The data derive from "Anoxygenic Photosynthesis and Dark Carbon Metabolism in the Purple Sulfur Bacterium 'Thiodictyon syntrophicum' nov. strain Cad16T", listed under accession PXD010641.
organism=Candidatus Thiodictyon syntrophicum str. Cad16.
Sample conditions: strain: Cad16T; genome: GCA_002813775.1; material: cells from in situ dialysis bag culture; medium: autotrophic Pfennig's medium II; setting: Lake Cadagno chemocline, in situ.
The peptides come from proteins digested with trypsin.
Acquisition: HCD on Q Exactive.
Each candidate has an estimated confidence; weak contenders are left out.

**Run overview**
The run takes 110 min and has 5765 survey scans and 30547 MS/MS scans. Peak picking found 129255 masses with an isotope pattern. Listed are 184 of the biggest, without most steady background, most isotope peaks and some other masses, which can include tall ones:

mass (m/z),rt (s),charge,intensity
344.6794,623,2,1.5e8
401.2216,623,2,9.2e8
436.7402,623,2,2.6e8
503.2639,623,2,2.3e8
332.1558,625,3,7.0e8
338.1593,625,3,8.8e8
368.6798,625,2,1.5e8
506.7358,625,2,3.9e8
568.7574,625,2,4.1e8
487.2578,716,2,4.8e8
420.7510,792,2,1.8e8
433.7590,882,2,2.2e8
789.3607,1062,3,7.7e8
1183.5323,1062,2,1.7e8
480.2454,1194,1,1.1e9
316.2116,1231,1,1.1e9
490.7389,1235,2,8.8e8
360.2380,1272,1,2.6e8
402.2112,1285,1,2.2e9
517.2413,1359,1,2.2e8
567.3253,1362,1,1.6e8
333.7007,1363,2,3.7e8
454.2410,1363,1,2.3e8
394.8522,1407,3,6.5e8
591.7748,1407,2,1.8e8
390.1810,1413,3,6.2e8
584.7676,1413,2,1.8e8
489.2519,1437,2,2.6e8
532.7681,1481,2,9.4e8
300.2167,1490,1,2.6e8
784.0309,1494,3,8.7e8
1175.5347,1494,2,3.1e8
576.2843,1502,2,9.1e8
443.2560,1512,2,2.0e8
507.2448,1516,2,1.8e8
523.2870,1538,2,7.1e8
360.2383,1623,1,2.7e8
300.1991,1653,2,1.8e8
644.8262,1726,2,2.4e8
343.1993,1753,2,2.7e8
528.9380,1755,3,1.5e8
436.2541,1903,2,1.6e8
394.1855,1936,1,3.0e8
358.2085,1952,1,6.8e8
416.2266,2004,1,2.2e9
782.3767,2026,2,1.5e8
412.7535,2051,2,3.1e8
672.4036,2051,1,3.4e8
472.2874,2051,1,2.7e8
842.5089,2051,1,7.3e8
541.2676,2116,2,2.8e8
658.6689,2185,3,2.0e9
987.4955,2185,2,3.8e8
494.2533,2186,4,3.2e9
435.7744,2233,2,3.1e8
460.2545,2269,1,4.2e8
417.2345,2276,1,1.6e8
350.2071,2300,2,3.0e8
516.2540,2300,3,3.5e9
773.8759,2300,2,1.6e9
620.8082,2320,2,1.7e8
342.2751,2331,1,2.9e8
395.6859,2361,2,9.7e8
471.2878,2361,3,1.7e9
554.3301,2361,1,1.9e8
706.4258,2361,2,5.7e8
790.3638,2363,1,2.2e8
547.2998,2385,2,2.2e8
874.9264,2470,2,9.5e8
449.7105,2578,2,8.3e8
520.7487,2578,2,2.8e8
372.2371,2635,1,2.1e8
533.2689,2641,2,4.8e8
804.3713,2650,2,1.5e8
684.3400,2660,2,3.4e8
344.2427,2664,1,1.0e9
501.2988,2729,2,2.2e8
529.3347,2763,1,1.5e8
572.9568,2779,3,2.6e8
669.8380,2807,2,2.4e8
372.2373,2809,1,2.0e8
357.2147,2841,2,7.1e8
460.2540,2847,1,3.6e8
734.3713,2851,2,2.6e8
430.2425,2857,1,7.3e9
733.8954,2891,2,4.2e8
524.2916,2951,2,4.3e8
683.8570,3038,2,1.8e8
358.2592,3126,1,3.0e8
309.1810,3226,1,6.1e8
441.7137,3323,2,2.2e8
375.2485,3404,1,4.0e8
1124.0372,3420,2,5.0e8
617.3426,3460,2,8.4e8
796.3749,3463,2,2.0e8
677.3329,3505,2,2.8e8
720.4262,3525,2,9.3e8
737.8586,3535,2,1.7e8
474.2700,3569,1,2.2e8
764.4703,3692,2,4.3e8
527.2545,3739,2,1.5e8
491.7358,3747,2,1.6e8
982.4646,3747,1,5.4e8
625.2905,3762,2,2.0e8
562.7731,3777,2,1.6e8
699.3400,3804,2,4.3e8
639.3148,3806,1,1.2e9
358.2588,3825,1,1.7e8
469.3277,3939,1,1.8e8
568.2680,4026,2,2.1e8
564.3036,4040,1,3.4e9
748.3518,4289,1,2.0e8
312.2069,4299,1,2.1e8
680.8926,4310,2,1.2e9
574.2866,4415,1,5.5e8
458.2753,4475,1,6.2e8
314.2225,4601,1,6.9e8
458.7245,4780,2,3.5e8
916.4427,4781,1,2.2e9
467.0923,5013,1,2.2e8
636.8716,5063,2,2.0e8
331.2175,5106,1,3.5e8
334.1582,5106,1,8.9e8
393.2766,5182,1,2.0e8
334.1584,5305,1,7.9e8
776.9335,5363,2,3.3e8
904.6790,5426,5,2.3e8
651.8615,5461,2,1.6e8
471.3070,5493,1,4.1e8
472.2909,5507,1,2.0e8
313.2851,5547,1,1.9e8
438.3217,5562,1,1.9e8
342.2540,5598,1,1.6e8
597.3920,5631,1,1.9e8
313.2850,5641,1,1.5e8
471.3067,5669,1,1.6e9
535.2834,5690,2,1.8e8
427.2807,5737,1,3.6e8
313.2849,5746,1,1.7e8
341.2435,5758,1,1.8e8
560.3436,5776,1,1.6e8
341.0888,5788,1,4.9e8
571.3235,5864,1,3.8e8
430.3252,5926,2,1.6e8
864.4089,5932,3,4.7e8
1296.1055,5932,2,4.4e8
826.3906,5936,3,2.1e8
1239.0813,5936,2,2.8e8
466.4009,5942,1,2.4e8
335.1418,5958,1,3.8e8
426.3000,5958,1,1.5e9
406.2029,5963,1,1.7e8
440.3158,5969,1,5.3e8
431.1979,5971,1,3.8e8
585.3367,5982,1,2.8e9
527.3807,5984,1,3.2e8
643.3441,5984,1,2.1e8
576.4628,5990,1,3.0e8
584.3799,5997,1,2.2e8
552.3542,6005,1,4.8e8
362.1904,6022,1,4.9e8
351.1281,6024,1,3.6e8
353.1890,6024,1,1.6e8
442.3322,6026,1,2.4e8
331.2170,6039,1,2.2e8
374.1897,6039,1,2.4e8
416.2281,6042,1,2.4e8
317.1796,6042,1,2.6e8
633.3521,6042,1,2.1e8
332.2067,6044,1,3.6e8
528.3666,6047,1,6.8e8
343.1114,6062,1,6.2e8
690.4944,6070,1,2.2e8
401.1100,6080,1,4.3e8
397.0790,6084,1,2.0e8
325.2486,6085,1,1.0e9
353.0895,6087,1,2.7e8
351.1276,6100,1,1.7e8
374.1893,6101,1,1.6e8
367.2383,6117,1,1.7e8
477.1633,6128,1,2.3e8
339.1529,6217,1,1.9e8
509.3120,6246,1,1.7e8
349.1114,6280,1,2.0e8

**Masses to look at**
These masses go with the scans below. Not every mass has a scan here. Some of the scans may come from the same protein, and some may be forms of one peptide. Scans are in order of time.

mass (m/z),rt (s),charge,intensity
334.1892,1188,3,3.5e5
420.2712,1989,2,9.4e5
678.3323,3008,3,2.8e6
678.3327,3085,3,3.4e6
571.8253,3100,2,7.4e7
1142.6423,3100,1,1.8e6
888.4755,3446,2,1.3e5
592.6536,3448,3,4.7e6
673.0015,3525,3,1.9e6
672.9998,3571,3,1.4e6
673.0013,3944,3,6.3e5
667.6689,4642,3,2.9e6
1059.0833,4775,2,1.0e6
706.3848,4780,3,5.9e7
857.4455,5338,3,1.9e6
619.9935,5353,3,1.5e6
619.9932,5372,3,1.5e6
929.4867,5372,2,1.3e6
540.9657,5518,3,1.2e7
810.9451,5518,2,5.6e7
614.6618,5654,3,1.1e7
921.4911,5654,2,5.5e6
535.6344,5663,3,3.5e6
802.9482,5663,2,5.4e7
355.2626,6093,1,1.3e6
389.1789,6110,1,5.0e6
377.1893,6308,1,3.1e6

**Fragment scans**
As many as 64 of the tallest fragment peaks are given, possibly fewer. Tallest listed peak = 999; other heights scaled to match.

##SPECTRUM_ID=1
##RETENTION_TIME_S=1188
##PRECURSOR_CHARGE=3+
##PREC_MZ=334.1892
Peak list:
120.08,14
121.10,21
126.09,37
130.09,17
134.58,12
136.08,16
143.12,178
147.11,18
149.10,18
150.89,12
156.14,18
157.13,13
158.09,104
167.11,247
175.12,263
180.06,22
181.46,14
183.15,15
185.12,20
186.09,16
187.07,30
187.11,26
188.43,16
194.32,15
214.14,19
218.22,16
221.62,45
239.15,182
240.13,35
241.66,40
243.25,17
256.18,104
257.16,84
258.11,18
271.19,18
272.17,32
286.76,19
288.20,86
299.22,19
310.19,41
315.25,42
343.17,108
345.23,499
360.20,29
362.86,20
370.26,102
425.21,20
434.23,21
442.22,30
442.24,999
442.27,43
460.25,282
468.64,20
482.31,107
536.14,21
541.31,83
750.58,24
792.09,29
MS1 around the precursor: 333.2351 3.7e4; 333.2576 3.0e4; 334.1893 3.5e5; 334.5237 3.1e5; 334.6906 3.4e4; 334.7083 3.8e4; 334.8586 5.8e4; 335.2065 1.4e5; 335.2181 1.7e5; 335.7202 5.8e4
Peak labels: 175.12 [y1 +R], 288.20 [y2 +L], 345.23 [y3 +G], 460.25 [y4 +D], 256.18 [b2 +VR], 442.24 [b4 +AD], 221.62 [b4²⁺], 541.31 [b5 +V], 158.09 [y1-NH3], 239.15 [b2-NH3], 120.08 [b2-NH3²⁺], 310.19 [b3-NH3], 425.21 [b4-NH3], 299.22 [a3], 187.07 [int. AD], 343.17 [int. RAD]
Top hit: VRADVDGLR [near certain]
Protein: Pyruvate, phosphate dikinase (THSYN_04510, A0A2K8U4G1, Candidatus Thiodictyon)

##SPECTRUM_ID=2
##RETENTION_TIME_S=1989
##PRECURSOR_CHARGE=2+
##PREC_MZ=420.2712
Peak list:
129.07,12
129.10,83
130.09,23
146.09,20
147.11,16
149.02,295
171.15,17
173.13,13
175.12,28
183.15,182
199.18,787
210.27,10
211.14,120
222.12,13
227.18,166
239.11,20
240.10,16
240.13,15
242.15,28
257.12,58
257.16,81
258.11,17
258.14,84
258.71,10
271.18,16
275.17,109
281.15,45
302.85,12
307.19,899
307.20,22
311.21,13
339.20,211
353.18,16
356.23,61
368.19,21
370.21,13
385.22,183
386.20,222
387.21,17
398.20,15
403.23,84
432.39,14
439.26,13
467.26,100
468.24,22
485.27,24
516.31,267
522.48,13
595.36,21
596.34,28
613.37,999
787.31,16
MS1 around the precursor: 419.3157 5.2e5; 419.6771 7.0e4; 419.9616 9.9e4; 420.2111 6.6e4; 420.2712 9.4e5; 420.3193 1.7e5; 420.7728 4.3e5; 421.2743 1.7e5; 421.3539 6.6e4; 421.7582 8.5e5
Peak labels: 147.11 [y1 +K], 275.17 [y2 +Q], 403.23 [y3 +Q], 516.31 [y4 +L], 613.37 [y5 +P], 307.19 [y5²⁺], 227.18 [b2 +LL], 129.10 [y1-H2O], 130.09 [y1-NH3], 257.16 [y2-H2O], 258.14 [y2-NH3], 385.22 [y3-H2O], 386.20 [y3-NH3], 596.34 [y5-NH3], 199.18 [a2], 183.15 [int. LP-CO], 211.14 [int. LP], 242.15 [int. LQ], 257.12 [int. QQ], 339.20 [int. PLQ], 370.21 [int. LQQ], 467.26 [int. PLQQ]
Top hit: LLPLQQK [very likely]
Protein: Pyruvate, phosphate dikinase (THSYN_04510, A0A2K8U4G1, Candidatus Thiodictyon)

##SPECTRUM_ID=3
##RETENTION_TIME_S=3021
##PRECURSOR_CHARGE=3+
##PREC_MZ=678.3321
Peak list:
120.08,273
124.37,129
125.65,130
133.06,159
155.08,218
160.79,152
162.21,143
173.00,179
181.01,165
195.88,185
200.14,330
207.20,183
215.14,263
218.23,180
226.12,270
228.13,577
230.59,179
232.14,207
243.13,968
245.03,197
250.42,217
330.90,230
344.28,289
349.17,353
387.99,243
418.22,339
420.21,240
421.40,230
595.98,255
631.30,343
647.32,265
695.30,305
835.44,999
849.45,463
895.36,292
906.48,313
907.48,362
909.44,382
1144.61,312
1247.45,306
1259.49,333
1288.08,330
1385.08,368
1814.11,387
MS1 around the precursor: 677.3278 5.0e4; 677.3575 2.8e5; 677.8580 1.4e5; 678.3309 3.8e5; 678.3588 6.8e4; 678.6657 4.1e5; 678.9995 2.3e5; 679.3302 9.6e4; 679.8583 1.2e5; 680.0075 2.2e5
Peak labels: 349.17 [y3 +SDK], 420.21 [y4 +A], 695.30 [y6 +M(+15.99)Q], 909.44 [y8 +TL], 835.44 [b9], 418.22 [b9²⁺], 906.48 [b10 +A], 631.30 [y6-CH4SO], 647.32 [b7-H2O], 907.48 [b10+i]
Top hit: NAHGLTALGAAM(+15.99)TLM(+15.99)QASDK [very likely]
Protein: Pyruvate, phosphate dikinase (THSYN_04510, A0A2K8U4G1, Candidatus Thiodictyon)

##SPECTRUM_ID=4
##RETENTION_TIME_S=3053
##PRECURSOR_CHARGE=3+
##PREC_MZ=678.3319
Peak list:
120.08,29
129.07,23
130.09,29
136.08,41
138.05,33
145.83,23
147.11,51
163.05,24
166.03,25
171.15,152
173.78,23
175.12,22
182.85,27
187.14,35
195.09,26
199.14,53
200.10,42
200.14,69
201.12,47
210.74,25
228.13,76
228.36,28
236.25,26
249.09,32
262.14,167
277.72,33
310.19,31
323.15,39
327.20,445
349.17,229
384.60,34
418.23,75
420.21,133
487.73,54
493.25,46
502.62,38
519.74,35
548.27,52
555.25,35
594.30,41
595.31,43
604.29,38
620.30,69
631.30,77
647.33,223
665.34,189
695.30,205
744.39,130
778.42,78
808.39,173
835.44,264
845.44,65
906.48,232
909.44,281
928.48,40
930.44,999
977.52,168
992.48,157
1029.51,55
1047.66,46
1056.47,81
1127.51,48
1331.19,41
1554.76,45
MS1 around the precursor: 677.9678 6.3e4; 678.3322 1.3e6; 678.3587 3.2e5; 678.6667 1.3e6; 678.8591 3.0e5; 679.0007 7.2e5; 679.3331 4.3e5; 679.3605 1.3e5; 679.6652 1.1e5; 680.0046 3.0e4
Same precursor as scan 3. Recurring here: that scan's b9, b9²⁺, b10, y3, y4, y6 and y8.
Peak labels: 147.11 [y1 +K], 262.14 [y2 +D], 349.17 [y3 +S], 420.21 [y4 +A], 548.27 [y5 +Q], 695.30 [y6 +M(+15.99)], 808.39 [y7 +L], 909.44 [y8 +T], 1056.47 [y9 +M(+15.99)], 1127.51 [y10 +A], 323.15 [b3 +NAH], 493.25 [b5 +GL], 594.30 [b6 +T], 665.34 [b7 +A], 778.42 [b8 +L], 835.44 [b9 +G], 418.23 [b9²⁺], 906.48 [b10 +A], 977.52 [b11 +A], 130.09 [y1-NH3], 631.30 [y6-CH4SO], 744.39 [y7-CH4SO], 845.44 [y8-CH4SO], 992.48 [y9-CH4SO], 519.74 [y9-H2O²⁺], 555.25 [y10-H2O²⁺], 647.33 [b7-H2O], 604.29 [b13-H2O²⁺], 129.07 [int. GA], 195.09 [int. HG], 200.10 [int. QA], 249.09 [int. M(+15.99)T]
Top hit: NAHGLTALGAAM(+15.99)TLM(+15.99)QASDK [near certain]
Protein: Pyruvate, phosphate dikinase (THSYN_04510, A0A2K8U4G1, Candidatus Thiodictyon)

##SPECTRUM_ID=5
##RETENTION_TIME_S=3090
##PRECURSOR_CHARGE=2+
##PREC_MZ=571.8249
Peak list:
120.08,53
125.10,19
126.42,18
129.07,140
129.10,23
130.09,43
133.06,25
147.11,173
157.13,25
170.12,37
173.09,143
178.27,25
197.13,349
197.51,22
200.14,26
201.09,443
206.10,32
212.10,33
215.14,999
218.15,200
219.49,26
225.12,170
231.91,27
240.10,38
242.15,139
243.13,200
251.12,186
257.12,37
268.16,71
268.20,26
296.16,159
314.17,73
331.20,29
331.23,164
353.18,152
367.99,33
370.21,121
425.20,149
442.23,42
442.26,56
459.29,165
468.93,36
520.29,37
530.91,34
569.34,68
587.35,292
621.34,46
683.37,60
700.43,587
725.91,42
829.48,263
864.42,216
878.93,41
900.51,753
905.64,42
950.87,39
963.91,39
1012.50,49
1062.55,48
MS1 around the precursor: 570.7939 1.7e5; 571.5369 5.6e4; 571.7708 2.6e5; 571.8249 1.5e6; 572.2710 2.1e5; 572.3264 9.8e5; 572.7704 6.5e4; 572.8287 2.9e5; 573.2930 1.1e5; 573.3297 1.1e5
Peak labels: 147.11 [y1 +K], 218.15 [y2 +A], 331.23 [y3 +L], 459.29 [y4 +Q], 587.35 [y5 +Q], 700.43 [y6 +L], 829.48 [y7 +E], 900.51 [y8 +A], 243.13 [b2 +EI], 314.17 [b3 +A], 129.10 [y1-H2O], 130.09 [y1-NH3], 200.14 [y2-H2O], 442.26 [y4-NH3], 225.12 [b2-H2O], 296.16 [b3-H2O], 425.20 [b4-H2O], 215.14 [a2], 173.09 [int. AE-CO], 201.09 [int. AE], 242.15 [int. LQ], 257.12 [int. QQ], 370.21 [int. LQQ], 442.23 [int. AELQ]
Top hit: EIAELQQLAK [near certain]
Protein: Pyruvate, phosphate dikinase (THSYN_04510, A0A2K8U4G1, Candidatus Thiodictyon)

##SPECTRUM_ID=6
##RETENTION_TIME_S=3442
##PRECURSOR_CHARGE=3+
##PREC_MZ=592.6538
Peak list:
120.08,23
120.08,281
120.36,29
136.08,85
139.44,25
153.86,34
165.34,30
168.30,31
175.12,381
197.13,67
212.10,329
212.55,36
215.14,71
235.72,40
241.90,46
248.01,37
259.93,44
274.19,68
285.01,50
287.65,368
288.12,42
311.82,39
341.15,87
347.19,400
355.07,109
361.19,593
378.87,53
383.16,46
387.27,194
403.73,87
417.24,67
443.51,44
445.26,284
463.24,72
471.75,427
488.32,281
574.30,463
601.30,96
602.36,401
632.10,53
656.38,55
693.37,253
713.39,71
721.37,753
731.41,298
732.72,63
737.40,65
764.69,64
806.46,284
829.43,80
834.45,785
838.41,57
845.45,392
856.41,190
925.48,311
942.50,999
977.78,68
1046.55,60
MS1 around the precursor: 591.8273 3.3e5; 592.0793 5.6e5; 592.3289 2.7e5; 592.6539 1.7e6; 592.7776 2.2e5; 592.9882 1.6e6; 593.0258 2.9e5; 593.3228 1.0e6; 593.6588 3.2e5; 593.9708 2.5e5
Peak labels: 175.12 [y1 +R], 274.19 [y2 +V], 387.27 [y3 +L], 488.32 [y4 +T], 602.36 [y5 +N], 731.41 [y6 +E], 845.45 [y7 +N], 942.50 [y8 +P], 471.75 [y8²⁺], 445.26 [b4], 574.30 [b5 +E], 287.65 [b5²⁺], 721.37 [b6 +F], 361.19 [b6²⁺], 834.45 [b7 +L], 713.39 [y6-H2O], 925.48 [y8-NH3], 463.24 [y8-NH3²⁺], 693.37 [a6], 806.46 [a7], 197.13 [int. TL-H2O], 212.10 [int. PN], 215.14 [int. TL], 341.15 [int. PNE], 737.40 [int. PIHEFL], 120.08 [imm. F]
Top hit: PPIHEFLPNENTLVR [near certain]
Protein: Pyruvate, phosphate dikinase (THSYN_04510, A0A2K8U4G1, Candidatus Thiodictyon)

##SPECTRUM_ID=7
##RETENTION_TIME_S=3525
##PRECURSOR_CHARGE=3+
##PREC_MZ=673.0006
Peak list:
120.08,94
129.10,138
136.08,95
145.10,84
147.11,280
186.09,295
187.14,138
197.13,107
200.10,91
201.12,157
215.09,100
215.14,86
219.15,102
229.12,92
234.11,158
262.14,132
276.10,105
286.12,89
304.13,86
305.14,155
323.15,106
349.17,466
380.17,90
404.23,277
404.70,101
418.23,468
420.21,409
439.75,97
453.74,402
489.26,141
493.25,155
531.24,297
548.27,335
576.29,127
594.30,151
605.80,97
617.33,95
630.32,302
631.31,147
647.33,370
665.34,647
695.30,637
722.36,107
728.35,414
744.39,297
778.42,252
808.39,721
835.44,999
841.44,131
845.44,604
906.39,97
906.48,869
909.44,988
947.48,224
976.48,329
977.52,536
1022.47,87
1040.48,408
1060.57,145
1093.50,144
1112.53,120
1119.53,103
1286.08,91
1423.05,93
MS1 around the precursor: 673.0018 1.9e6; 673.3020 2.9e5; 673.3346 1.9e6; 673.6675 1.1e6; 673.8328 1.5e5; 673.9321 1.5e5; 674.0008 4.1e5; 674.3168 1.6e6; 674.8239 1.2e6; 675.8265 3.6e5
Against scan 4, this peptide measures about 15.99 Da lighter. The peaks in common include that scan's y1, y2, y3, y4, y5, y6, y7 and y8. Moved by the same mass: scan 4's y9 to 1040.48.
Peak labels: 147.11 [y1 +K], 262.14 [y2 +D], 349.17 [y3 +S], 420.21 [y4 +A], 548.27 [y5 +Q], 695.30 [y6 +M(+15.99)], 808.39 [y7 +L], 404.70 [y7²⁺], 909.44 [y8 +T], 1040.48 [y9 +M], 186.09 [b2 +NA], 323.15 [b3 +H], 380.17 [b4 +G], 493.25 [b5 +L], 594.30 [b6 +T], 665.34 [b7 +A], 778.42 [b8 +L], 835.44 [b9 +G], 418.23 [b9²⁺], 906.48 [b10 +A], 453.74 [b10²⁺], 977.52 [b11 +A], 489.26 [b11²⁺], 129.10 [y1-H2O], 531.24 [y5-NH3], 631.31 [y6-CH4SO], 744.39 [y7-CH4SO], 845.44 [y8-CH4SO], 976.48 [y9-CH4SO], 1022.47 [y9-H2O], 1093.50 [y10-H2O], 305.14 [b3-H2O], 576.29 [b6-H2O], 647.33 [b7-H2O], 187.14 [int. LT-CO], 197.13 [int. LT-H2O], 200.10 [int. QA], 215.14 [int. LT], 276.10 [int. M(+15.99)Q], 286.12 [int. AMT-H2O], 304.13 [int. AMT]
Top hit: NAHGLTALGAAMTLM(+15.99)QASDK [near certain]
Protein: Pyruvate, phosphate dikinase (THSYN_04510, A0A2K8U4G1, Candidatus Thiodictyon)

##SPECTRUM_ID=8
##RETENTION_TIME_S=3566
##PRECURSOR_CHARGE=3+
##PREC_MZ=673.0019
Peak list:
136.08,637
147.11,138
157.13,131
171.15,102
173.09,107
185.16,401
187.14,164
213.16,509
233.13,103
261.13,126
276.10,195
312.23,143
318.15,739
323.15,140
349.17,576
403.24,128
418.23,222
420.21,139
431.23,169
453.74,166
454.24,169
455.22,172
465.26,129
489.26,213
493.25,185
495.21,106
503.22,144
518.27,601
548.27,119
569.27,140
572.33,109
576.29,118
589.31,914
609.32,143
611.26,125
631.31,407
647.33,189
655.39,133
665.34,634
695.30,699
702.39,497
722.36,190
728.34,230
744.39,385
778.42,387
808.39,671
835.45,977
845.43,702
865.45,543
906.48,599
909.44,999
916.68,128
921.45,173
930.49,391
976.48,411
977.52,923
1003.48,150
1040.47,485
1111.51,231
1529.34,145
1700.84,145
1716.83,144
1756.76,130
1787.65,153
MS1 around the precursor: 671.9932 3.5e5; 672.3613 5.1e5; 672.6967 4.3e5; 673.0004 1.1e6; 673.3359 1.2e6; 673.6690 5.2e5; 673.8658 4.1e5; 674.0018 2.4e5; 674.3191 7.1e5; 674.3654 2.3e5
Same precursor as scan 7. The peaks in common include that scan's y1, y3, y4, y5, y6, y7, y8 and y9.
Peak labels: 147.11 [y1 +K], 349.17 [y3 +SD], 420.21 [y4 +A], 548.27 [y5 +Q], 695.30 [y6 +M(+15.99)], 808.39 [y7 +L], 909.44 [y8 +T], 455.22 [y8²⁺], 1040.47 [y9 +M], 1111.51 [y10 +A], 323.15 [b3 +NAH], 493.25 [b5 +GL], 665.34 [b7 +TA], 778.42 [b8 +L], 835.45 [b9 +G], 418.23 [b9²⁺], 906.48 [b10 +A], 453.74 [b10²⁺], 977.52 [b11 +A], 489.26 [b11²⁺], 631.31 [y6-CH4SO], 744.39 [y7-CH4SO], 976.48 [y9-CH4SO], 576.29 [b6-H2O], 647.33 [b7-H2O], 465.26 [a5], 173.09 [int. TA], 233.13 [int. LM(+15.99)-CO], 261.13 [int. LM(+15.99)], 276.10 [int. M(+15.99)Q], 454.24 [b10²⁺+i]
Top hit: NAHGLTALGAAMTLM(+15.99)QASDK [near certain]
Protein: Pyruvate, phosphate dikinase (THSYN_04510, A0A2K8U4G1, Candidatus Thiodictyon)
Probable second peptide in the scan: VLVVGNPANTNAYIAGNTAR/3 at m/z 672.36, with 213.16 [b2], 312.23 [b3], 518.27 [y5], 589.31 [y6], 702.39 [y7], 865.45 [y8]

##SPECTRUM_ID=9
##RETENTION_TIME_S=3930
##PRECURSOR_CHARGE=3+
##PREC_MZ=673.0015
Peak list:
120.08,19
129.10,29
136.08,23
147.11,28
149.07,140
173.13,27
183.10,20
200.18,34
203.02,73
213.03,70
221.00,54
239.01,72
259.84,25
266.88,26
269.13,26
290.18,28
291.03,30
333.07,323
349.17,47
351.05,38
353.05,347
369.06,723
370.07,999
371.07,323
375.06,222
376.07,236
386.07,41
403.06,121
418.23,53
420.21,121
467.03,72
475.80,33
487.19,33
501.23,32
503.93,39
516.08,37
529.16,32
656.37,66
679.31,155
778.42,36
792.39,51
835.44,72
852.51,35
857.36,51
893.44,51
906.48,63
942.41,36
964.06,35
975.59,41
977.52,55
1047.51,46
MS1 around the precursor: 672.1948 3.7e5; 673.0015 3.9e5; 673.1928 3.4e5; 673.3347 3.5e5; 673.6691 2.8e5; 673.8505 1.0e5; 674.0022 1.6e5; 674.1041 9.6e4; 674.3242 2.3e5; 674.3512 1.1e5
The same precursor as scan 8, but 6 min later. A modification may sit on another residue here, which would move the fragments between the two sites. Shared peaks include that scan's b8, b9, b9²⁺, b10, b11, y1, y3 and y4.
Peak labels: 147.11 [y1 +K], 349.17 [y3 +SD], 420.21 [y4 +A], 679.31 [y6 +MQ], 792.39 [y7 +L], 893.44 [y8 +T], 778.42 [b8], 835.44 [b9 +G], 418.23 [b9²⁺], 906.48 [b10 +A], 977.52 [b11 +A], 129.10 [y1-H2O], 1047.51 [y10-CH4SO]
Top hit: NAHGLTALGAAM(+15.99)TLMQASDK [very likely]
Protein: Pyruvate, phosphate dikinase (THSYN_04510, A0A2K8U4G1, Candidatus Thiodictyon)

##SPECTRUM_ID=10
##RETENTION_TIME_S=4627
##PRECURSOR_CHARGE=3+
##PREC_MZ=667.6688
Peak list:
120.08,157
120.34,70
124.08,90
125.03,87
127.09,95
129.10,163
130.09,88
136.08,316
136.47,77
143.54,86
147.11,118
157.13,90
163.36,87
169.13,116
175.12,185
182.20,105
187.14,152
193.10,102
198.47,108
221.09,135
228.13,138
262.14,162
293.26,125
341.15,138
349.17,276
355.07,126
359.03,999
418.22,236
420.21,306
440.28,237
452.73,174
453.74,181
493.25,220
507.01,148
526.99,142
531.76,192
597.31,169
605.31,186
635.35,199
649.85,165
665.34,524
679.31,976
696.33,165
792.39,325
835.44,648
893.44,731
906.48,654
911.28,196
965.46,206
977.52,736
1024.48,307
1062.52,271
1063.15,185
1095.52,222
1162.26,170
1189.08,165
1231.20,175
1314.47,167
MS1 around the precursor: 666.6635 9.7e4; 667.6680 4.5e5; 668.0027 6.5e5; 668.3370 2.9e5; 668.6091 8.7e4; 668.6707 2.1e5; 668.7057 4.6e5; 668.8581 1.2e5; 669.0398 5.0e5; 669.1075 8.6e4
Relative to scan 7, the neutral mass is about 16.00 Da lighter. The peaks in common include that scan's b9²⁺, b10, b10²⁺, b11, y1, y2, y3 and y4. Moved by the same mass: that scan's y6 to 679.31, y7 to 792.39, y8 to 893.44, y9 to 1024.48.
Peak labels: 147.11 [y1 +K], 262.14 [y2 +D], 349.17 [y3 +S], 420.21 [y4 +A], 679.31 [y6 +MQ], 792.39 [y7 +L], 893.44 [y8 +T], 1024.48 [y9 +M], 1095.52 [y10 +A], 493.25 [b5], 665.34 [b7 +TA], 835.44 [b9 +LG], 418.22 [b9²⁺], 906.48 [b10 +A], 453.74 [b10²⁺], 977.52 [b11 +A], 605.31 [b13²⁺ +MT], 129.10 [y1-H2O], 130.09 [y1-NH3]
Top hit: NAHGLTALGAAMTLMQASDK [near certain]
Protein: Pyruvate, phosphate dikinase (THSYN_04510, A0A2K8U4G1, Candidatus Thiodictyon)

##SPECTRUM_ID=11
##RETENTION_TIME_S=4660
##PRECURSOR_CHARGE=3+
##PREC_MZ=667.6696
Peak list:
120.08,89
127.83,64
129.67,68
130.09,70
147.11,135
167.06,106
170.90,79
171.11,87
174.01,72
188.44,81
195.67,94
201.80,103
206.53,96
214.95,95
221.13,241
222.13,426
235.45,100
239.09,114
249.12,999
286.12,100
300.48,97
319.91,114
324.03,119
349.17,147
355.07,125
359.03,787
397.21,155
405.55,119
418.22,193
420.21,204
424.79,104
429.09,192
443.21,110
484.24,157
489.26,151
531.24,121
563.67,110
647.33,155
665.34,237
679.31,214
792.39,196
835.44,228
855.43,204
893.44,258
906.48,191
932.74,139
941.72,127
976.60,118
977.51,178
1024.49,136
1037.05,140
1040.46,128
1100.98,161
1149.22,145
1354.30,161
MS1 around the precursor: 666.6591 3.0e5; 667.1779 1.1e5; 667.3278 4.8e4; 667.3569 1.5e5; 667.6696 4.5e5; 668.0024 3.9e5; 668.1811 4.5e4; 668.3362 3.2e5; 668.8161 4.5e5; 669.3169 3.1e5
The same precursor as scan 10. The peaks in common include that scan's b11, y1, y3, y4, y6, y7, y8 and y9.
Peak labels: 147.11 [y1 +K], 349.17 [y3 +SD], 420.21 [y4 +A], 679.31 [y6 +MQ], 792.39 [y7 +L], 893.44 [y8 +T], 1024.49 [y9 +M], 665.34 [b7], 835.44 [b9 +LG], 418.22 [b9²⁺], 906.48 [b10 +A], 977.51 [b11 +A], 489.26 [b11²⁺], 130.09 [y1-NH3], 531.24 [y5-NH3], 647.33 [b7-H2O]
Top hit: NAHGLTALGAAMTLMQASDK [near certain]
Protein: Pyruvate, phosphate dikinase (THSYN_04510, A0A2K8U4G1, Candidatus Thiodictyon)

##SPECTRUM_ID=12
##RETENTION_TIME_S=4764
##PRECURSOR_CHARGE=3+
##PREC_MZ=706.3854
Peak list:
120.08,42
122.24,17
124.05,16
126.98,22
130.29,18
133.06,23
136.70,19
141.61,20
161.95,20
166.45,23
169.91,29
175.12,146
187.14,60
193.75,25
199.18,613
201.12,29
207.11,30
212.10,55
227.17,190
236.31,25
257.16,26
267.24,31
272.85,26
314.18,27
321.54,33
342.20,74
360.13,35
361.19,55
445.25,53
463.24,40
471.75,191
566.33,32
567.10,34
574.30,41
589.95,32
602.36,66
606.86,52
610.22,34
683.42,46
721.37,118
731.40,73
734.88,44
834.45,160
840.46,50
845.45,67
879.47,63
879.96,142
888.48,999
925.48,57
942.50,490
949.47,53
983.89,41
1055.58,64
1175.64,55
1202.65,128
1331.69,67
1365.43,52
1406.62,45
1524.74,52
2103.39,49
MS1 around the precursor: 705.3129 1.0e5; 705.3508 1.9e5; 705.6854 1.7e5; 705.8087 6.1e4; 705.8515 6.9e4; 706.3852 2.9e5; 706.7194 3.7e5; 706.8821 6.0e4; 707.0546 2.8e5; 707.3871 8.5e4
Against scan 6, this peptide measures about 341.19 Da heavier. Recurring here: scan 6's y1, y5, y6, y7, y8 and y8²⁺. Shifted by that mass: scan 6's b7 to 1175.64 (b10 here).
Peak labels: 175.12 [y1 +R], 602.36 [y5], 731.40 [y6 +E], 845.45 [y7 +N], 942.50 [y8 +P], 471.75 [y8²⁺], 1055.58 [y9 +L], 1202.65 [y10 +F], 1331.69 [y11 +E], 734.88 [y12²⁺ +H], 888.48 [y15²⁺ +PPI], 227.17 [b2 +LL], 342.20 [b3 +D], 1175.64 [b10], 257.16 [y2-NH3], 925.48 [y8-NH3], 463.24 [y8-NH3²⁺], 879.47 [y15-H2O²⁺], 879.96 [y15-NH3²⁺], 199.18 [a2], 212.10 [int. PN], 445.25 [int. PPIH], 574.30 [int. PPIHE], 721.37 [int. PPIHEF], 120.08 [imm. F]
Top hit: LLDPPIHEFLPNENTLVR [near certain]
Protein: Pyruvate, phosphate dikinase (THSYN_04510, A0A2K8U4G1, Candidatus Thiodictyon)

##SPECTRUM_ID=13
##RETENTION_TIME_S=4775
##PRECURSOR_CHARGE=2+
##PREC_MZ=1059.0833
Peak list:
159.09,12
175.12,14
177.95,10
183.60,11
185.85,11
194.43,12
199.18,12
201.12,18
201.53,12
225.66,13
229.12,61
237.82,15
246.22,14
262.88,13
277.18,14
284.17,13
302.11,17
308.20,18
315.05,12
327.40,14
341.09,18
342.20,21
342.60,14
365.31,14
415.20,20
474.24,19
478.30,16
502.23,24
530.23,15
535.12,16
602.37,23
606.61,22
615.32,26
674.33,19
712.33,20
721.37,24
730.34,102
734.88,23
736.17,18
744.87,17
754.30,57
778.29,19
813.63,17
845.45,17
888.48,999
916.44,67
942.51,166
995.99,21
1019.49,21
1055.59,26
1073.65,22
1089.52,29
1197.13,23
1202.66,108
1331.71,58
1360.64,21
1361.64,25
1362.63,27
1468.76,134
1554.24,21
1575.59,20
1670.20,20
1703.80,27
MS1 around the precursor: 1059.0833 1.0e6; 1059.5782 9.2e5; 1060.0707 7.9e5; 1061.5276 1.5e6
Same neutral mass as scan 12, at another charge and at about the same time. Shared peaks include scan 12's y5, y7, y8, y9, y10, y11, y12²⁺ and y15²⁺.
Peak labels: 175.12 [y1 +R], 602.37 [y5], 845.45 [y7 +NE], 942.51 [y8 +P], 1055.59 [y9 +L], 1202.66 [y10 +F], 1331.71 [y11 +E], 1468.76 [y12 +H], 734.88 [y12²⁺], 888.48 [y15²⁺ +PPI], 342.20 [b3 +LLD], 199.18 [a2], 201.12 [int. LD-CO], 229.12 [int. LD], 308.20 [int. PPI], 721.37 [int. PPIHEF]
Top hit: LLDPPIHEFLPNENTLVR [very likely]
Protein: Pyruvate, phosphate dikinase (THSYN_04510, A0A2K8U4G1, Candidatus Thiodictyon)

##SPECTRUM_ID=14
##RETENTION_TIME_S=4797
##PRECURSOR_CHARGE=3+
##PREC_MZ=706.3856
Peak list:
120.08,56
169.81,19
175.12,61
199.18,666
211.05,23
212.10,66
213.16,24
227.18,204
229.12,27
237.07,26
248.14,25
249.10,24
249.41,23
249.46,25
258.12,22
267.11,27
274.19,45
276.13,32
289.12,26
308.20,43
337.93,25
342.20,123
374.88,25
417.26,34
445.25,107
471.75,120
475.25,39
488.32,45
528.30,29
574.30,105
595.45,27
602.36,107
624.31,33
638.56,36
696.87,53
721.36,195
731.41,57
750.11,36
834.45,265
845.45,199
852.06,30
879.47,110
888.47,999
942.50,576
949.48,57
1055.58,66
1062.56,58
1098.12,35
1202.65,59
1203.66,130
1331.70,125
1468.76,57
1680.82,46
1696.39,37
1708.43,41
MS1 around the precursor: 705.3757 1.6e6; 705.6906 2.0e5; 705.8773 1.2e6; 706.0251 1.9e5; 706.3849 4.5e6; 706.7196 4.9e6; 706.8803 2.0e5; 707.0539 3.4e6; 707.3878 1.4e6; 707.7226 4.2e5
The same precursor as scan 12. Recurring here: scan 12's y6, y7, y8, y8²⁺, y9, y10, y11 and y15²⁺.
Peak labels: 175.12 [y1 +R], 274.19 [y2 +V], 488.32 [y4 +TL], 602.36 [y5 +N], 731.41 [y6 +E], 845.45 [y7 +N], 942.50 [y8 +P], 471.75 [y8²⁺], 1055.58 [y9 +L], 528.30 [y9²⁺], 1202.65 [y10 +F], 1331.70 [y11 +E], 1468.76 [y12 +H], 888.47 [y15²⁺ +PPI], 227.18 [b2 +LL], 342.20 [b3 +D], 1062.56 [b9], 879.47 [y15-H2O²⁺], 199.18 [a2], 212.10 [int. PN], 213.16 [int. LV], 229.12 [int. LD], 249.10 [int. HE-H2O], 267.11 [int. HE], 308.20 [int. PPI], 445.25 [int. PPIH], 574.30 [int. PPIHE], 624.31 [int. PIHEF], 721.36 [int. PPIHEF], 120.08 [imm. F]
Top hit: LLDPPIHEFLPNENTLVR [near certain]
Protein: Pyruvate, phosphate dikinase (THSYN_04510, A0A2K8U4G1, Candidatus Thiodictyon)

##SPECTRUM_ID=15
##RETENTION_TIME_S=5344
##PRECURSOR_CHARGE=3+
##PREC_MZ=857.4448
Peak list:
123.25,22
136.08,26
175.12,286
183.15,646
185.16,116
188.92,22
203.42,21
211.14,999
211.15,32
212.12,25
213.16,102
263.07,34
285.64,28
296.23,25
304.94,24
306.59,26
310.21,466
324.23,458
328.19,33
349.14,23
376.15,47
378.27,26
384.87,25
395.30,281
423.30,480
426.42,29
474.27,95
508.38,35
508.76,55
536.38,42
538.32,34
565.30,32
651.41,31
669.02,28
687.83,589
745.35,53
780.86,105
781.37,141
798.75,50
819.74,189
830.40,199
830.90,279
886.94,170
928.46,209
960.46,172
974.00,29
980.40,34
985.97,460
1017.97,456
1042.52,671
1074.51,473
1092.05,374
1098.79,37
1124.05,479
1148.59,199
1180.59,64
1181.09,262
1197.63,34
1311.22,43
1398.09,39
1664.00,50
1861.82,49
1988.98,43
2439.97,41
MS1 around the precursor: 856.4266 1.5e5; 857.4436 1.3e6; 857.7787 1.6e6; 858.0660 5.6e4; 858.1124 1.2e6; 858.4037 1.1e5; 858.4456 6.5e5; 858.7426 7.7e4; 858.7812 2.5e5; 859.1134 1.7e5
Peak labels: 175.12 [y1 +R], 474.27 [y4 +ALD], 508.76 [y8²⁺], 687.83 [y11²⁺ +TQE], 745.35 [y12²⁺ +D], 780.86 [y13²⁺ +A], 830.40 [y14²⁺ +V], 886.94 [y15²⁺ +I], 960.46 [y16²⁺ +M(+15.99)], 1017.97 [y17²⁺ +D], 1074.51 [y18²⁺ +I], 1124.05 [y19²⁺ +V], 1180.59 [y20²⁺ +I], 819.74 [y21³⁺ +P], 211.14 [b2 +LP], 324.23 [b3 +I], 423.30 [b4 +V], 536.38 [b5 +I], 651.41 [b6 +D], 928.46 [y16-CH4SO²⁺], 985.97 [y17-CH4SO²⁺], 1042.52 [y18-CH4SO²⁺], 1092.05 [y19-CH4SO²⁺], 1148.59 [y20-CH4SO²⁺], 183.15 [a2], 296.23 [a3], 395.30 [a4], 508.38 [a5], 185.16 [int. IV-CO], 213.16 [int. IV], 263.07 [int. DM(+15.99)], 310.21 [int. PIV], 328.19 [int. VID], 376.15 [int. IDM(+15.99)], 538.32 [int. PIVID], 781.37 [y13²⁺+i], 830.90 [y14²⁺+i]
Top hit: LPIVIDM(+15.99)IVADTQEERQEALDR [near certain]
Protein: Pyruvate, phosphate dikinase (THSYN_04510, A0A2K8U4G1, Candidatus Thiodictyon)

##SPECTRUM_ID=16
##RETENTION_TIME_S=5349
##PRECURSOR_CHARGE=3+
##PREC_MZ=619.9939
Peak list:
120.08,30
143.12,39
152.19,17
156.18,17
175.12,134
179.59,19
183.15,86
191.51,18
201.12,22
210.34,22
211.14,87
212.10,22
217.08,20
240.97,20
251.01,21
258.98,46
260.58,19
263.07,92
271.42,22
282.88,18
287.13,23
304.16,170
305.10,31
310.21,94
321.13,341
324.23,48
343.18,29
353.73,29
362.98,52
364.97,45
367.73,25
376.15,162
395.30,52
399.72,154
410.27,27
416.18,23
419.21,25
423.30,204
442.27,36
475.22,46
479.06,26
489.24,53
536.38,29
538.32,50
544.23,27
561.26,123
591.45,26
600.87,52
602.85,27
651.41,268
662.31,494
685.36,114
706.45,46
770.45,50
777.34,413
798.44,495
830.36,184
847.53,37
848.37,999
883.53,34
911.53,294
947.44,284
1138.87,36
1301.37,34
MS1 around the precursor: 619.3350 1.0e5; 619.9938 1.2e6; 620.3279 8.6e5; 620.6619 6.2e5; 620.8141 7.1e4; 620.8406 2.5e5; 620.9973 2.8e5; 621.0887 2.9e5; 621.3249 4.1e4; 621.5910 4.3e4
Relative to scan 15, this peptide measures about 712.35 Da lighter. The peaks in common include that scan's b2, b3, b4, b5, b6 and y1.
Peak labels: 175.12 [y1 +R], 304.16 [y2 +E], 561.26 [y4 +QE], 662.31 [y5 +T], 777.34 [y6 +D], 848.37 [y7 +A], 947.44 [y8 +V], 211.14 [b2 +LP], 324.23 [b3 +I], 423.30 [b4 +V], 536.38 [b5 +I], 651.41 [b6 +D], 798.44 [b7 +M(+15.99)], 911.53 [b8 +I], 287.13 [y2-NH3], 544.23 [y4-NH3], 830.36 [y7-H2O], 847.53 [b8-CH4SO], 183.15 [a2], 395.30 [a4], 770.45 [a7], 883.53 [a8], 217.08 [int. DT], 263.07 [int. DM(+15.99)], 310.21 [int. PIV], 376.15 [int. IDM(+15.99)], 475.22 [int. VIDM(+15.99)], 489.24 [int. IDM(+15.99)I], 538.32 [int. PIVID], 685.36 [int. PIVIDM(+15.99)]
Top hit: LPIVIDM(+15.99)IVADTQEER [near certain]
Protein: Pyruvate, phosphate dikinase (THSYN_04510, A0A2K8U4G1, Candidatus Thiodictyon)

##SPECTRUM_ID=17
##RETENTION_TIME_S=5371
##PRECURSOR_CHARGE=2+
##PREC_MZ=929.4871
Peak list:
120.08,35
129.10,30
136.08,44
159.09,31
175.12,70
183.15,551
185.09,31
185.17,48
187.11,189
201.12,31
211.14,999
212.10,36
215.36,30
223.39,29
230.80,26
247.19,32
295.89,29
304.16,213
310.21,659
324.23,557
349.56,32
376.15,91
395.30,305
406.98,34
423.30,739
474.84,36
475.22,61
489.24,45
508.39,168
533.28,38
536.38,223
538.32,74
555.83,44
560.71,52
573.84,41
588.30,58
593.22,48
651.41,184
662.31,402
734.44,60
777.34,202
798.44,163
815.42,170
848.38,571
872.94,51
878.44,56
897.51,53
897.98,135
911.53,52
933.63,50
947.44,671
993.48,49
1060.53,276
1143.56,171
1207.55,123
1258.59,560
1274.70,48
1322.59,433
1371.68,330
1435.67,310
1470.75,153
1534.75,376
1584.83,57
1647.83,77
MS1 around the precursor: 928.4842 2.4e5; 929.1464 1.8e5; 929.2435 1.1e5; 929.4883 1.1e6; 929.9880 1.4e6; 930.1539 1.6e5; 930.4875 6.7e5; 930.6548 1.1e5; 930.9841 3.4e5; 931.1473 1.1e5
The same neutral mass as scan 16, in a different charge state and at about the same time. The peaks in common include that scan's b7, b8, y1, y2, y5, y6, y7 and y8.
Peak labels: 175.12 [y1 +R], 304.16 [y2 +E], 662.31 [y5 +TQE], 777.34 [y6 +D], 848.38 [y7 +A], 947.44 [y8 +V], 1060.53 [y9 +I], 1207.55 [y10 +M(+15.99)], 1322.59 [y11 +D], 1435.67 [y12 +I], 1534.75 [y13 +V], 1647.83 [y14 +I], 872.94 [y15²⁺ +P], 211.14 [b2 +LP], 324.23 [b3 +I], 423.30 [b4 +V], 536.38 [b5 +I], 651.41 [b6 +D], 798.44 [b7 +M(+15.99)], 911.53 [b8 +I], 1143.56 [y10-CH4SO], 1258.59 [y11-CH4SO], 1371.68 [y12-CH4SO], 1470.75 [y13-CH4SO], 734.44 [b7-CH4SO], 183.15 [a2], 395.30 [a4], 508.39 [a5], 310.21 [int. PIV], 376.15 [int. IDM(+15.99)], 475.22 [int. VIDM(+15.99)], 489.24 [int. IDM(+15.99)I], 538.32 [int. PIVID]
Top hit: LPIVIDM(+15.99)IVADTQEER [near certain]
Protein: Pyruvate, phosphate dikinase (THSYN_04510, A0A2K8U4G1, Candidatus Thiodictyon)

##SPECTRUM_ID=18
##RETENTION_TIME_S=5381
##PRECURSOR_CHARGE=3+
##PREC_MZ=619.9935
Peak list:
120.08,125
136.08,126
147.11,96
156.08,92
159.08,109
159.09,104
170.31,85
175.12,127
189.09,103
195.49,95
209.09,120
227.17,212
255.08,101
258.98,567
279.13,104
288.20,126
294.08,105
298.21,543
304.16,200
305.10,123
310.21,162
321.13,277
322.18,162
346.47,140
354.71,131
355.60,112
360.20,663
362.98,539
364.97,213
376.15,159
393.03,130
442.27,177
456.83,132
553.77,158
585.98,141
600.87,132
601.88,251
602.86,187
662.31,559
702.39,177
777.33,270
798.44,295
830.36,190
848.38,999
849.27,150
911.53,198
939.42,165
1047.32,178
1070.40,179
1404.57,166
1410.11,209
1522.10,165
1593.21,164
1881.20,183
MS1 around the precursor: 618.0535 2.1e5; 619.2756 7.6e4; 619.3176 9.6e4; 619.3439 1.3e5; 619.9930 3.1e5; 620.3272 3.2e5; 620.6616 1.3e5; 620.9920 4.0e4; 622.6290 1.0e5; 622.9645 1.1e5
Same neutral mass as scan 17, at another charge and at about the same time. Shared peaks include that scan's b7, b8, y1, y2, y5, y6 and y7.
Peak labels: 175.12 [y1 +R], 304.16 [y2 +E], 662.31 [y5 +TQE], 777.33 [y6 +D], 848.38 [y7 +A], 798.44 [b7], 911.53 [b8 +I], 830.36 [y7-H2O], 310.21 [int. PIV], 376.15 [int. IDM(+15.99)]
Top hit: LPIVIDM(+15.99)IVADTQEER [very likely]
Protein: Pyruvate, phosphate dikinase (THSYN_04510, A0A2K8U4G1, Candidatus Thiodictyon)

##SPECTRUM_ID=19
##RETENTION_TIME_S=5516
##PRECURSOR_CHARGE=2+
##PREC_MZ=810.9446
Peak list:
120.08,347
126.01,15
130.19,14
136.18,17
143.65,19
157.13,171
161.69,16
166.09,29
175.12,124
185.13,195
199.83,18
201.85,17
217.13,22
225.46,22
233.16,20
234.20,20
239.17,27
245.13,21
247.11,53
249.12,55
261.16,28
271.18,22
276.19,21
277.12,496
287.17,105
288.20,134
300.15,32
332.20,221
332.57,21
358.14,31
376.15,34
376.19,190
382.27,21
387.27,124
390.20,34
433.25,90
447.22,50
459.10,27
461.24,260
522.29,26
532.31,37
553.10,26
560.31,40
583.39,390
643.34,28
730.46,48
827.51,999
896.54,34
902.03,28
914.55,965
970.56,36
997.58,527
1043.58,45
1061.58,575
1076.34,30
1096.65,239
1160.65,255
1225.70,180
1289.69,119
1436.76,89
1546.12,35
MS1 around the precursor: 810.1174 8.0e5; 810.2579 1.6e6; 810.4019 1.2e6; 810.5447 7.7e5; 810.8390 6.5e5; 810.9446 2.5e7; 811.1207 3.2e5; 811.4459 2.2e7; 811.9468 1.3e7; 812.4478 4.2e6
Peak labels: 175.12 [y1 +R], 288.20 [y2 +I], 387.27 [y3 +V], 583.39 [y5 +PV], 730.46 [y6 +F], 827.51 [y7 +P], 914.55 [y8 +S], 1061.58 [y9 +M(+15.99)], 1160.65 [y10 +V], 1289.69 [y11 +E], 1436.76 [y12 +F], 185.13 [b2 +AL], 332.20 [b3 +F], 461.24 [b4 +E], 560.31 [b5 +V], 271.18 [y2-NH3], 896.54 [y8-H2O], 997.58 [y9-CH4SO], 1043.58 [y9-H2O], 522.29 [y9-H2O²⁺], 1096.65 [y10-CH4SO], 1225.70 [y11-CH4SO], 643.34 [b6-CH4SO], 157.13 [a2], 433.25 [a4], 532.31 [a5], 217.13 [int. PF-CO], 233.16 [int. LF-CO], 245.13 [int. PF], 247.11 [int. VM(+15.99)], 249.12 [int. FE-CO], 261.16 [int. LF], 277.12 [int. FE], 358.14 [int. EVM(+15.99)-H2O], 376.15 [int. EVM(+15.99)], 376.19 [int. FEV], 390.20 [int. LFE], 120.08 [imm. F]
Top hit: ALFEVM(+15.99)SPFPVVIR [near certain]
Protein: Pyruvate, phosphate dikinase (THSYN_04510, A0A2K8U4G1, Candidatus Thiodictyon)

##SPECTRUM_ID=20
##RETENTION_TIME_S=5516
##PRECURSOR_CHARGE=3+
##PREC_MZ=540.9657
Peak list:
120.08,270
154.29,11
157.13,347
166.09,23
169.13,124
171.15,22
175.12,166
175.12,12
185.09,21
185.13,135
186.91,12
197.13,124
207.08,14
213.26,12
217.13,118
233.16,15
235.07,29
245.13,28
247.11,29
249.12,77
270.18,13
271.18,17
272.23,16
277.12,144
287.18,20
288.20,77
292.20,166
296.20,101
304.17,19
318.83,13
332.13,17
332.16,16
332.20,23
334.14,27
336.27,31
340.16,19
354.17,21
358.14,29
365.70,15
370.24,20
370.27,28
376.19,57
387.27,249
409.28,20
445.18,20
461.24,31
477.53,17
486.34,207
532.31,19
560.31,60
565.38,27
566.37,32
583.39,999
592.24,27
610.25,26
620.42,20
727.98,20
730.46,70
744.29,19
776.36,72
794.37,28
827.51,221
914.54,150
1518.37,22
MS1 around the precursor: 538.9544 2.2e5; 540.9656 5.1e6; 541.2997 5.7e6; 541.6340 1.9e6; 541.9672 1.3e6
The same neutral mass as scan 19, at another charge and at about the same time. Recurring here: scan 19's b5, y1, y2, y3, y5, y6, y7 and y8.
Peak labels: 175.12 [y1 +R], 288.20 [y2 +I], 387.27 [y3 +V], 486.34 [y4 +V], 583.39 [y5 +P], 292.20 [y5²⁺], 730.46 [y6 +F], 827.51 [y7 +P], 914.54 [y8 +S], 185.13 [b2 +AL], 332.20 [b3 +F], 461.24 [b4 +E], 560.31 [b5 +V], 794.37 [b7 +M(+15.99)S], 271.18 [y2-NH3], 370.24 [y3-NH3], 566.37 [y5-NH3], 776.36 [b7-H2O], 157.13 [a2], 532.31 [a5], 169.13 [int. PV-CO], 185.09 [int. SP], 197.13 [int. PV], 207.08 [int. M(+15.99)S-CO], 217.13 [int. PF-CO], 235.07 [int. M(+15.99)S], 245.13 [int. PF], 247.11 [int. VM(+15.99)], 249.12 [int. FE-CO], 277.12 [int. FE], 296.20 [int. PVV], 332.13 [int. M(+15.99)SP], 332.16 [int. SPF], 334.14 [int. VM(+15.99)S], 376.19 [int. FEV], 409.28 [int. PVVI], 120.08 [imm. F]
Top hit: ALFEVM(+15.99)SPFPVVIR [near certain]
Protein: Pyruvate, phosphate dikinase (THSYN_04510, A0A2K8U4G1, Candidatus Thiodictyon)

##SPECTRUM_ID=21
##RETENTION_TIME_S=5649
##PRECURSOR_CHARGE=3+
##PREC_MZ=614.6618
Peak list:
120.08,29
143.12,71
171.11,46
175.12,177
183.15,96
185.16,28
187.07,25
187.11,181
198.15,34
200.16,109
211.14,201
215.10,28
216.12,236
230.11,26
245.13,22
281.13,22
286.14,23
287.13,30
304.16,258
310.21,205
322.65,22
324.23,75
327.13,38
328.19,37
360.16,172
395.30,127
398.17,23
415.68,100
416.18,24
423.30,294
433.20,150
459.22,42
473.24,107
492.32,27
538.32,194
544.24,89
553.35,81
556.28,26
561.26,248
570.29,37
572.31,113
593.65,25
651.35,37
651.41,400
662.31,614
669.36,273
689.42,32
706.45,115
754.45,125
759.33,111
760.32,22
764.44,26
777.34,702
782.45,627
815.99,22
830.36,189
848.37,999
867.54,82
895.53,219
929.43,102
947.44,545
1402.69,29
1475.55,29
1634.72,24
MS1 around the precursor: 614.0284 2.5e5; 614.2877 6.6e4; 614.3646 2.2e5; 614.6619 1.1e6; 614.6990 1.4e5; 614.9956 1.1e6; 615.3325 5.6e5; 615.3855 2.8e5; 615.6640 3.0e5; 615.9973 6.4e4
Compared with scan 18, the neutral mass is about 16.00 Da lighter. Recurring here: that scan's y1, y2, y5, y6 and y7. Shifted by that mass: scan 18's b7 to 782.45, b8 to 895.53.
Peak labels: 175.12 [y1 +R], 304.16 [y2 +E], 433.20 [y3 +E], 561.26 [y4 +Q], 281.13 [y4²⁺], 662.31 [y5 +T], 777.34 [y6 +D], 848.37 [y7 +A], 947.44 [y8 +V], 211.14 [b2 +LP], 324.23 [b3 +I], 423.30 [b4 +V], 651.41 [b6 +ID], 782.45 [b7 +M], 895.53 [b8 +I], 287.13 [y2-NH3], 416.18 [y3-NH3], 544.24 [y4-NH3], 322.65 [y5-H2O²⁺], 759.33 [y6-H2O], 760.32 [y6-NH3], 830.36 [y7-H2O], 415.68 [y7-H2O²⁺], 929.43 [y8-H2O], 764.44 [b7-H2O], 183.15 [a2], 395.30 [a4], 754.45 [a7], 867.54 [a8], 143.12 [int. VA-CO], 171.11 [int. VA], 187.07 [int. AD], 230.11 [int. TQ], 245.13 [int. MI], 286.14 [int. VAD], 310.21 [int. PIV], 328.19 [int. VID], 360.16 [int. IDM], 459.22 [int. VIDM], 473.24 [int. IDMI], 538.32 [int. PIVID], 669.36 [int. PIVIDM]
Top hit: LPIVIDMIVADTQEER [near certain]
Protein: Pyruvate, phosphate dikinase (THSYN_04510, A0A2K8U4G1, Candidatus Thiodictyon)

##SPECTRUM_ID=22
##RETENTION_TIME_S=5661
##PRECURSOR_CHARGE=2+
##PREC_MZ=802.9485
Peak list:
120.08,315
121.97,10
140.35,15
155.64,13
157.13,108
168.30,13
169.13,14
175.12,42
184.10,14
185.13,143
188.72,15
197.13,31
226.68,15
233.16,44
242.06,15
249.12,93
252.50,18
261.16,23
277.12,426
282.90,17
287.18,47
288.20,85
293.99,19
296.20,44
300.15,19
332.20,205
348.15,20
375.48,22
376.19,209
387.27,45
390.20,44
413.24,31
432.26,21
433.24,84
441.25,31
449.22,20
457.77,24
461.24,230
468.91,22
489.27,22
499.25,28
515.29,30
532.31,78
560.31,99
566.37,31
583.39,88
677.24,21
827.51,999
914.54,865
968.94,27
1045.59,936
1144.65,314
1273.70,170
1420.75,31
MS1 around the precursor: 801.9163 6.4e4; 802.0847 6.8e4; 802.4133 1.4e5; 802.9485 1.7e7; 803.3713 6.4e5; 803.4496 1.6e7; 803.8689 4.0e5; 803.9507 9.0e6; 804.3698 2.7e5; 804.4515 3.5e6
Relative to scan 19, this peptide measures about 15.99 Da lighter. Shared peaks include that scan's b4, b5, y1, y2, y3, y5, y7 and y8. Moved by the same mass: scan 19's y9 to 1045.59, y10 to 1144.65, y11 to 1273.70, y12 to 1420.75.
Peak labels: 175.12 [y1 +R], 288.20 [y2 +I], 387.27 [y3 +V], 583.39 [y5 +PV], 827.51 [y7 +PF], 914.54 [y8 +S], 457.77 [y8²⁺], 1045.59 [y9 +M], 1144.65 [y10 +V], 1273.70 [y11 +E], 1420.75 [y12 +F], 185.13 [b2 +AL], 332.20 [b3 +F], 461.24 [b4 +E], 560.31 [b5 +V], 566.37 [y5-NH3], 157.13 [a2], 433.24 [a4], 532.31 [a5], 169.13 [int. PV-CO], 197.13 [int. PV], 233.16 [int. LF-CO], 249.12 [int. FE-CO], 261.16 [int. LF], 277.12 [int. FE], 296.20 [int. PVV], 376.19 [int. FEV], 390.20 [int. LFE], 441.25 [int. PFPV], 489.27 [int. LFEV], 120.08 [imm. F]
Top hit: ALFEVMSPFPVVIR [near certain]
Protein: Pyruvate, phosphate dikinase (THSYN_04510, A0A2K8U4G1, Candidatus Thiodictyon)

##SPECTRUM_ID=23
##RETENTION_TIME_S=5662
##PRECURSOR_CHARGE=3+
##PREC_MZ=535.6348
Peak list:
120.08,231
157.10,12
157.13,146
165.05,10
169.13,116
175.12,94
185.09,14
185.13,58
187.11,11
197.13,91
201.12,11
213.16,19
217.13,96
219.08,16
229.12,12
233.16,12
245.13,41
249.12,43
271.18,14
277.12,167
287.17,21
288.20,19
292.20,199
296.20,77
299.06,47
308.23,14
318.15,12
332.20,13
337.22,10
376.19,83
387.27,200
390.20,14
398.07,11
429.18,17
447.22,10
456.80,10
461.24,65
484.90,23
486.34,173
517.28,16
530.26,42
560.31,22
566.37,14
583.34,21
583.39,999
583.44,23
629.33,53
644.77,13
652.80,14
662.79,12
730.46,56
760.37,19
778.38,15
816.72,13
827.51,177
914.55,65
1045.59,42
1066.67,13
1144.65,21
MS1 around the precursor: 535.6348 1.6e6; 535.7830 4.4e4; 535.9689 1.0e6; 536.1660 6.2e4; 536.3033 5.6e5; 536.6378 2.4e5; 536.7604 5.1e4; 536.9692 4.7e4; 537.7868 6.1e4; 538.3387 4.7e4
The same neutral mass as scan 22, in a different charge state and at about the same time. Recurring here: that scan's y1, y2, y3, y5, y7, y8, y9 and y10.
Peak labels: 175.12 [y1 +R], 288.20 [y2 +I], 387.27 [y3 +V], 486.34 [y4 +V], 583.39 [y5 +P], 292.20 [y5²⁺], 730.46 [y6 +F], 827.51 [y7 +P], 914.55 [y8 +S], 1045.59 [y9 +M], 1144.65 [y10 +V], 185.13 [b2 +AL], 332.20 [b3 +F], 461.24 [b4 +E], 560.31 [b5 +V], 778.38 [b7 +MS], 271.18 [y2-NH3], 566.37 [y5-NH3], 760.37 [b7-H2O], 157.13 [a2], 157.10 [int. SP-CO], 169.13 [int. PV-CO], 185.09 [int. SP], 197.13 [int. PV], 201.12 [int. EV-CO], 213.16 [int. VI], 217.13 [int. PF-CO], 219.08 [int. MS], 229.12 [int. EV], 245.13 [int. PF], 249.12 [int. FE-CO], 277.12 [int. FE], 296.20 [int. PVV], 318.15 [int. VMS], 376.19 [int. FEV], 390.20 [int. LFE], 120.08 [imm. F]
Top hit: ALFEVMSPFPVVIR [near certain]
Protein: Pyruvate, phosphate dikinase (THSYN_04510, A0A2K8U4G1, Candidatus Thiodictyon)

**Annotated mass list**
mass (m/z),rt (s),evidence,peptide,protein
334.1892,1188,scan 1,VRADVDGLR,"Pyruvate, phosphate dikinase (A0A2K8U4G1)"
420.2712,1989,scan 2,LLPLQQK,"Pyruvate, phosphate dikinase (A0A2K8U4G1)"
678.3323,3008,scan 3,NAHGLTALGAAM(+15.99)TLM(+15.99)QASDK,"Pyruvate, phosphate dikinase (A0A2K8U4G1)"
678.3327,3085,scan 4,NAHGLTALGAAM(+15.99)TLM(+15.99)QASDK,"Pyruvate, phosphate dikinase (A0A2K8U4G1)"
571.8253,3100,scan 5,EIAELQQLAK,"Pyruvate, phosphate dikinase (A0A2K8U4G1)"
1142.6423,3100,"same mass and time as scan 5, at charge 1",EIAELQQLAK,"Pyruvate, phosphate dikinase (A0A2K8U4G1)"
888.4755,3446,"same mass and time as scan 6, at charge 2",PPIHEFLPNENTLVR,"Pyruvate, phosphate dikinase (A0A2K8U4G1)"
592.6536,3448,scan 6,PPIHEFLPNENTLVR,"Pyruvate, phosphate dikinase (A0A2K8U4G1)"
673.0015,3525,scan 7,NAHGLTALGAAMTLM(+15.99)QASDK,"Pyruvate, phosphate dikinase (A0A2K8U4G1)"
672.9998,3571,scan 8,NAHGLTALGAAMTLM(+15.99)QASDK,"Pyruvate, phosphate dikinase (A0A2K8U4G1)"
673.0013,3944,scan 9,NAHGLTALGAAM(+15.99)TLMQASDK,"Pyruvate, phosphate dikinase (A0A2K8U4G1)"
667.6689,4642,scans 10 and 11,NAHGLTALGAAMTLMQASDK,"Pyruvate, phosphate dikinase (A0A2K8U4G1)"
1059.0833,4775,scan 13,LLDPPIHEFLPNENTLVR,"Pyruvate, phosphate dikinase (A0A2K8U4G1)"
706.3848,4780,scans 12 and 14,LLDPPIHEFLPNENTLVR,"Pyruvate, phosphate dikinase (A0A2K8U4G1)"
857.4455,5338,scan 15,LPIVIDM(+15.99)IVADTQEERQEALDR,"Pyruvate, phosphate dikinase (A0A2K8U4G1)"
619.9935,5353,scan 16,LPIVIDM(+15.99)IVADTQEER,"Pyruvate, phosphate dikinase (A0A2K8U4G1)"
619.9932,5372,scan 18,LPIVIDM(+15.99)IVADTQEER,"Pyruvate, phosphate dikinase (A0A2K8U4G1)"
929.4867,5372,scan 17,LPIVIDM(+15.99)IVADTQEER,"Pyruvate, phosphate dikinase (A0A2K8U4G1)"
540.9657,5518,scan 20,ALFEVM(+15.99)SPFPVVIR,"Pyruvate, phosphate dikinase (A0A2K8U4G1)"
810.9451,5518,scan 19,ALFEVM(+15.99)SPFPVVIR,"Pyruvate, phosphate dikinase (A0A2K8U4G1)"
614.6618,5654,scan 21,LPIVIDMIVADTQEER,"Pyruvate, phosphate dikinase (A0A2K8U4G1)"
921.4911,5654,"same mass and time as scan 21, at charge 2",LPIVIDMIVADTQEER,"Pyruvate, phosphate dikinase (A0A2K8U4G1)"
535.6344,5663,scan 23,ALFEVMSPFPVVIR,"Pyruvate, phosphate dikinase (A0A2K8U4G1)"
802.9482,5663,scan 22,ALFEVMSPFPVVIR,"Pyruvate, phosphate dikinase (A0A2K8U4G1)"
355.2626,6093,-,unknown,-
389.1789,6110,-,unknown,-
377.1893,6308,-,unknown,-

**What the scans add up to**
- Scans 1, 2, 3, 4, 5, 6, 7, 8, 9, 10, 11, 12, 13, 14, 15, 16, 17, 18, 19, 20, 21, 22 and 23: 9 peptides of Pyruvate, phosphate dikinase (THSYN_04510, A0A2K8U4G1, Candidatus Thiodictyon). These scans cover residues 577-605 and 609-679 of its 925 residues.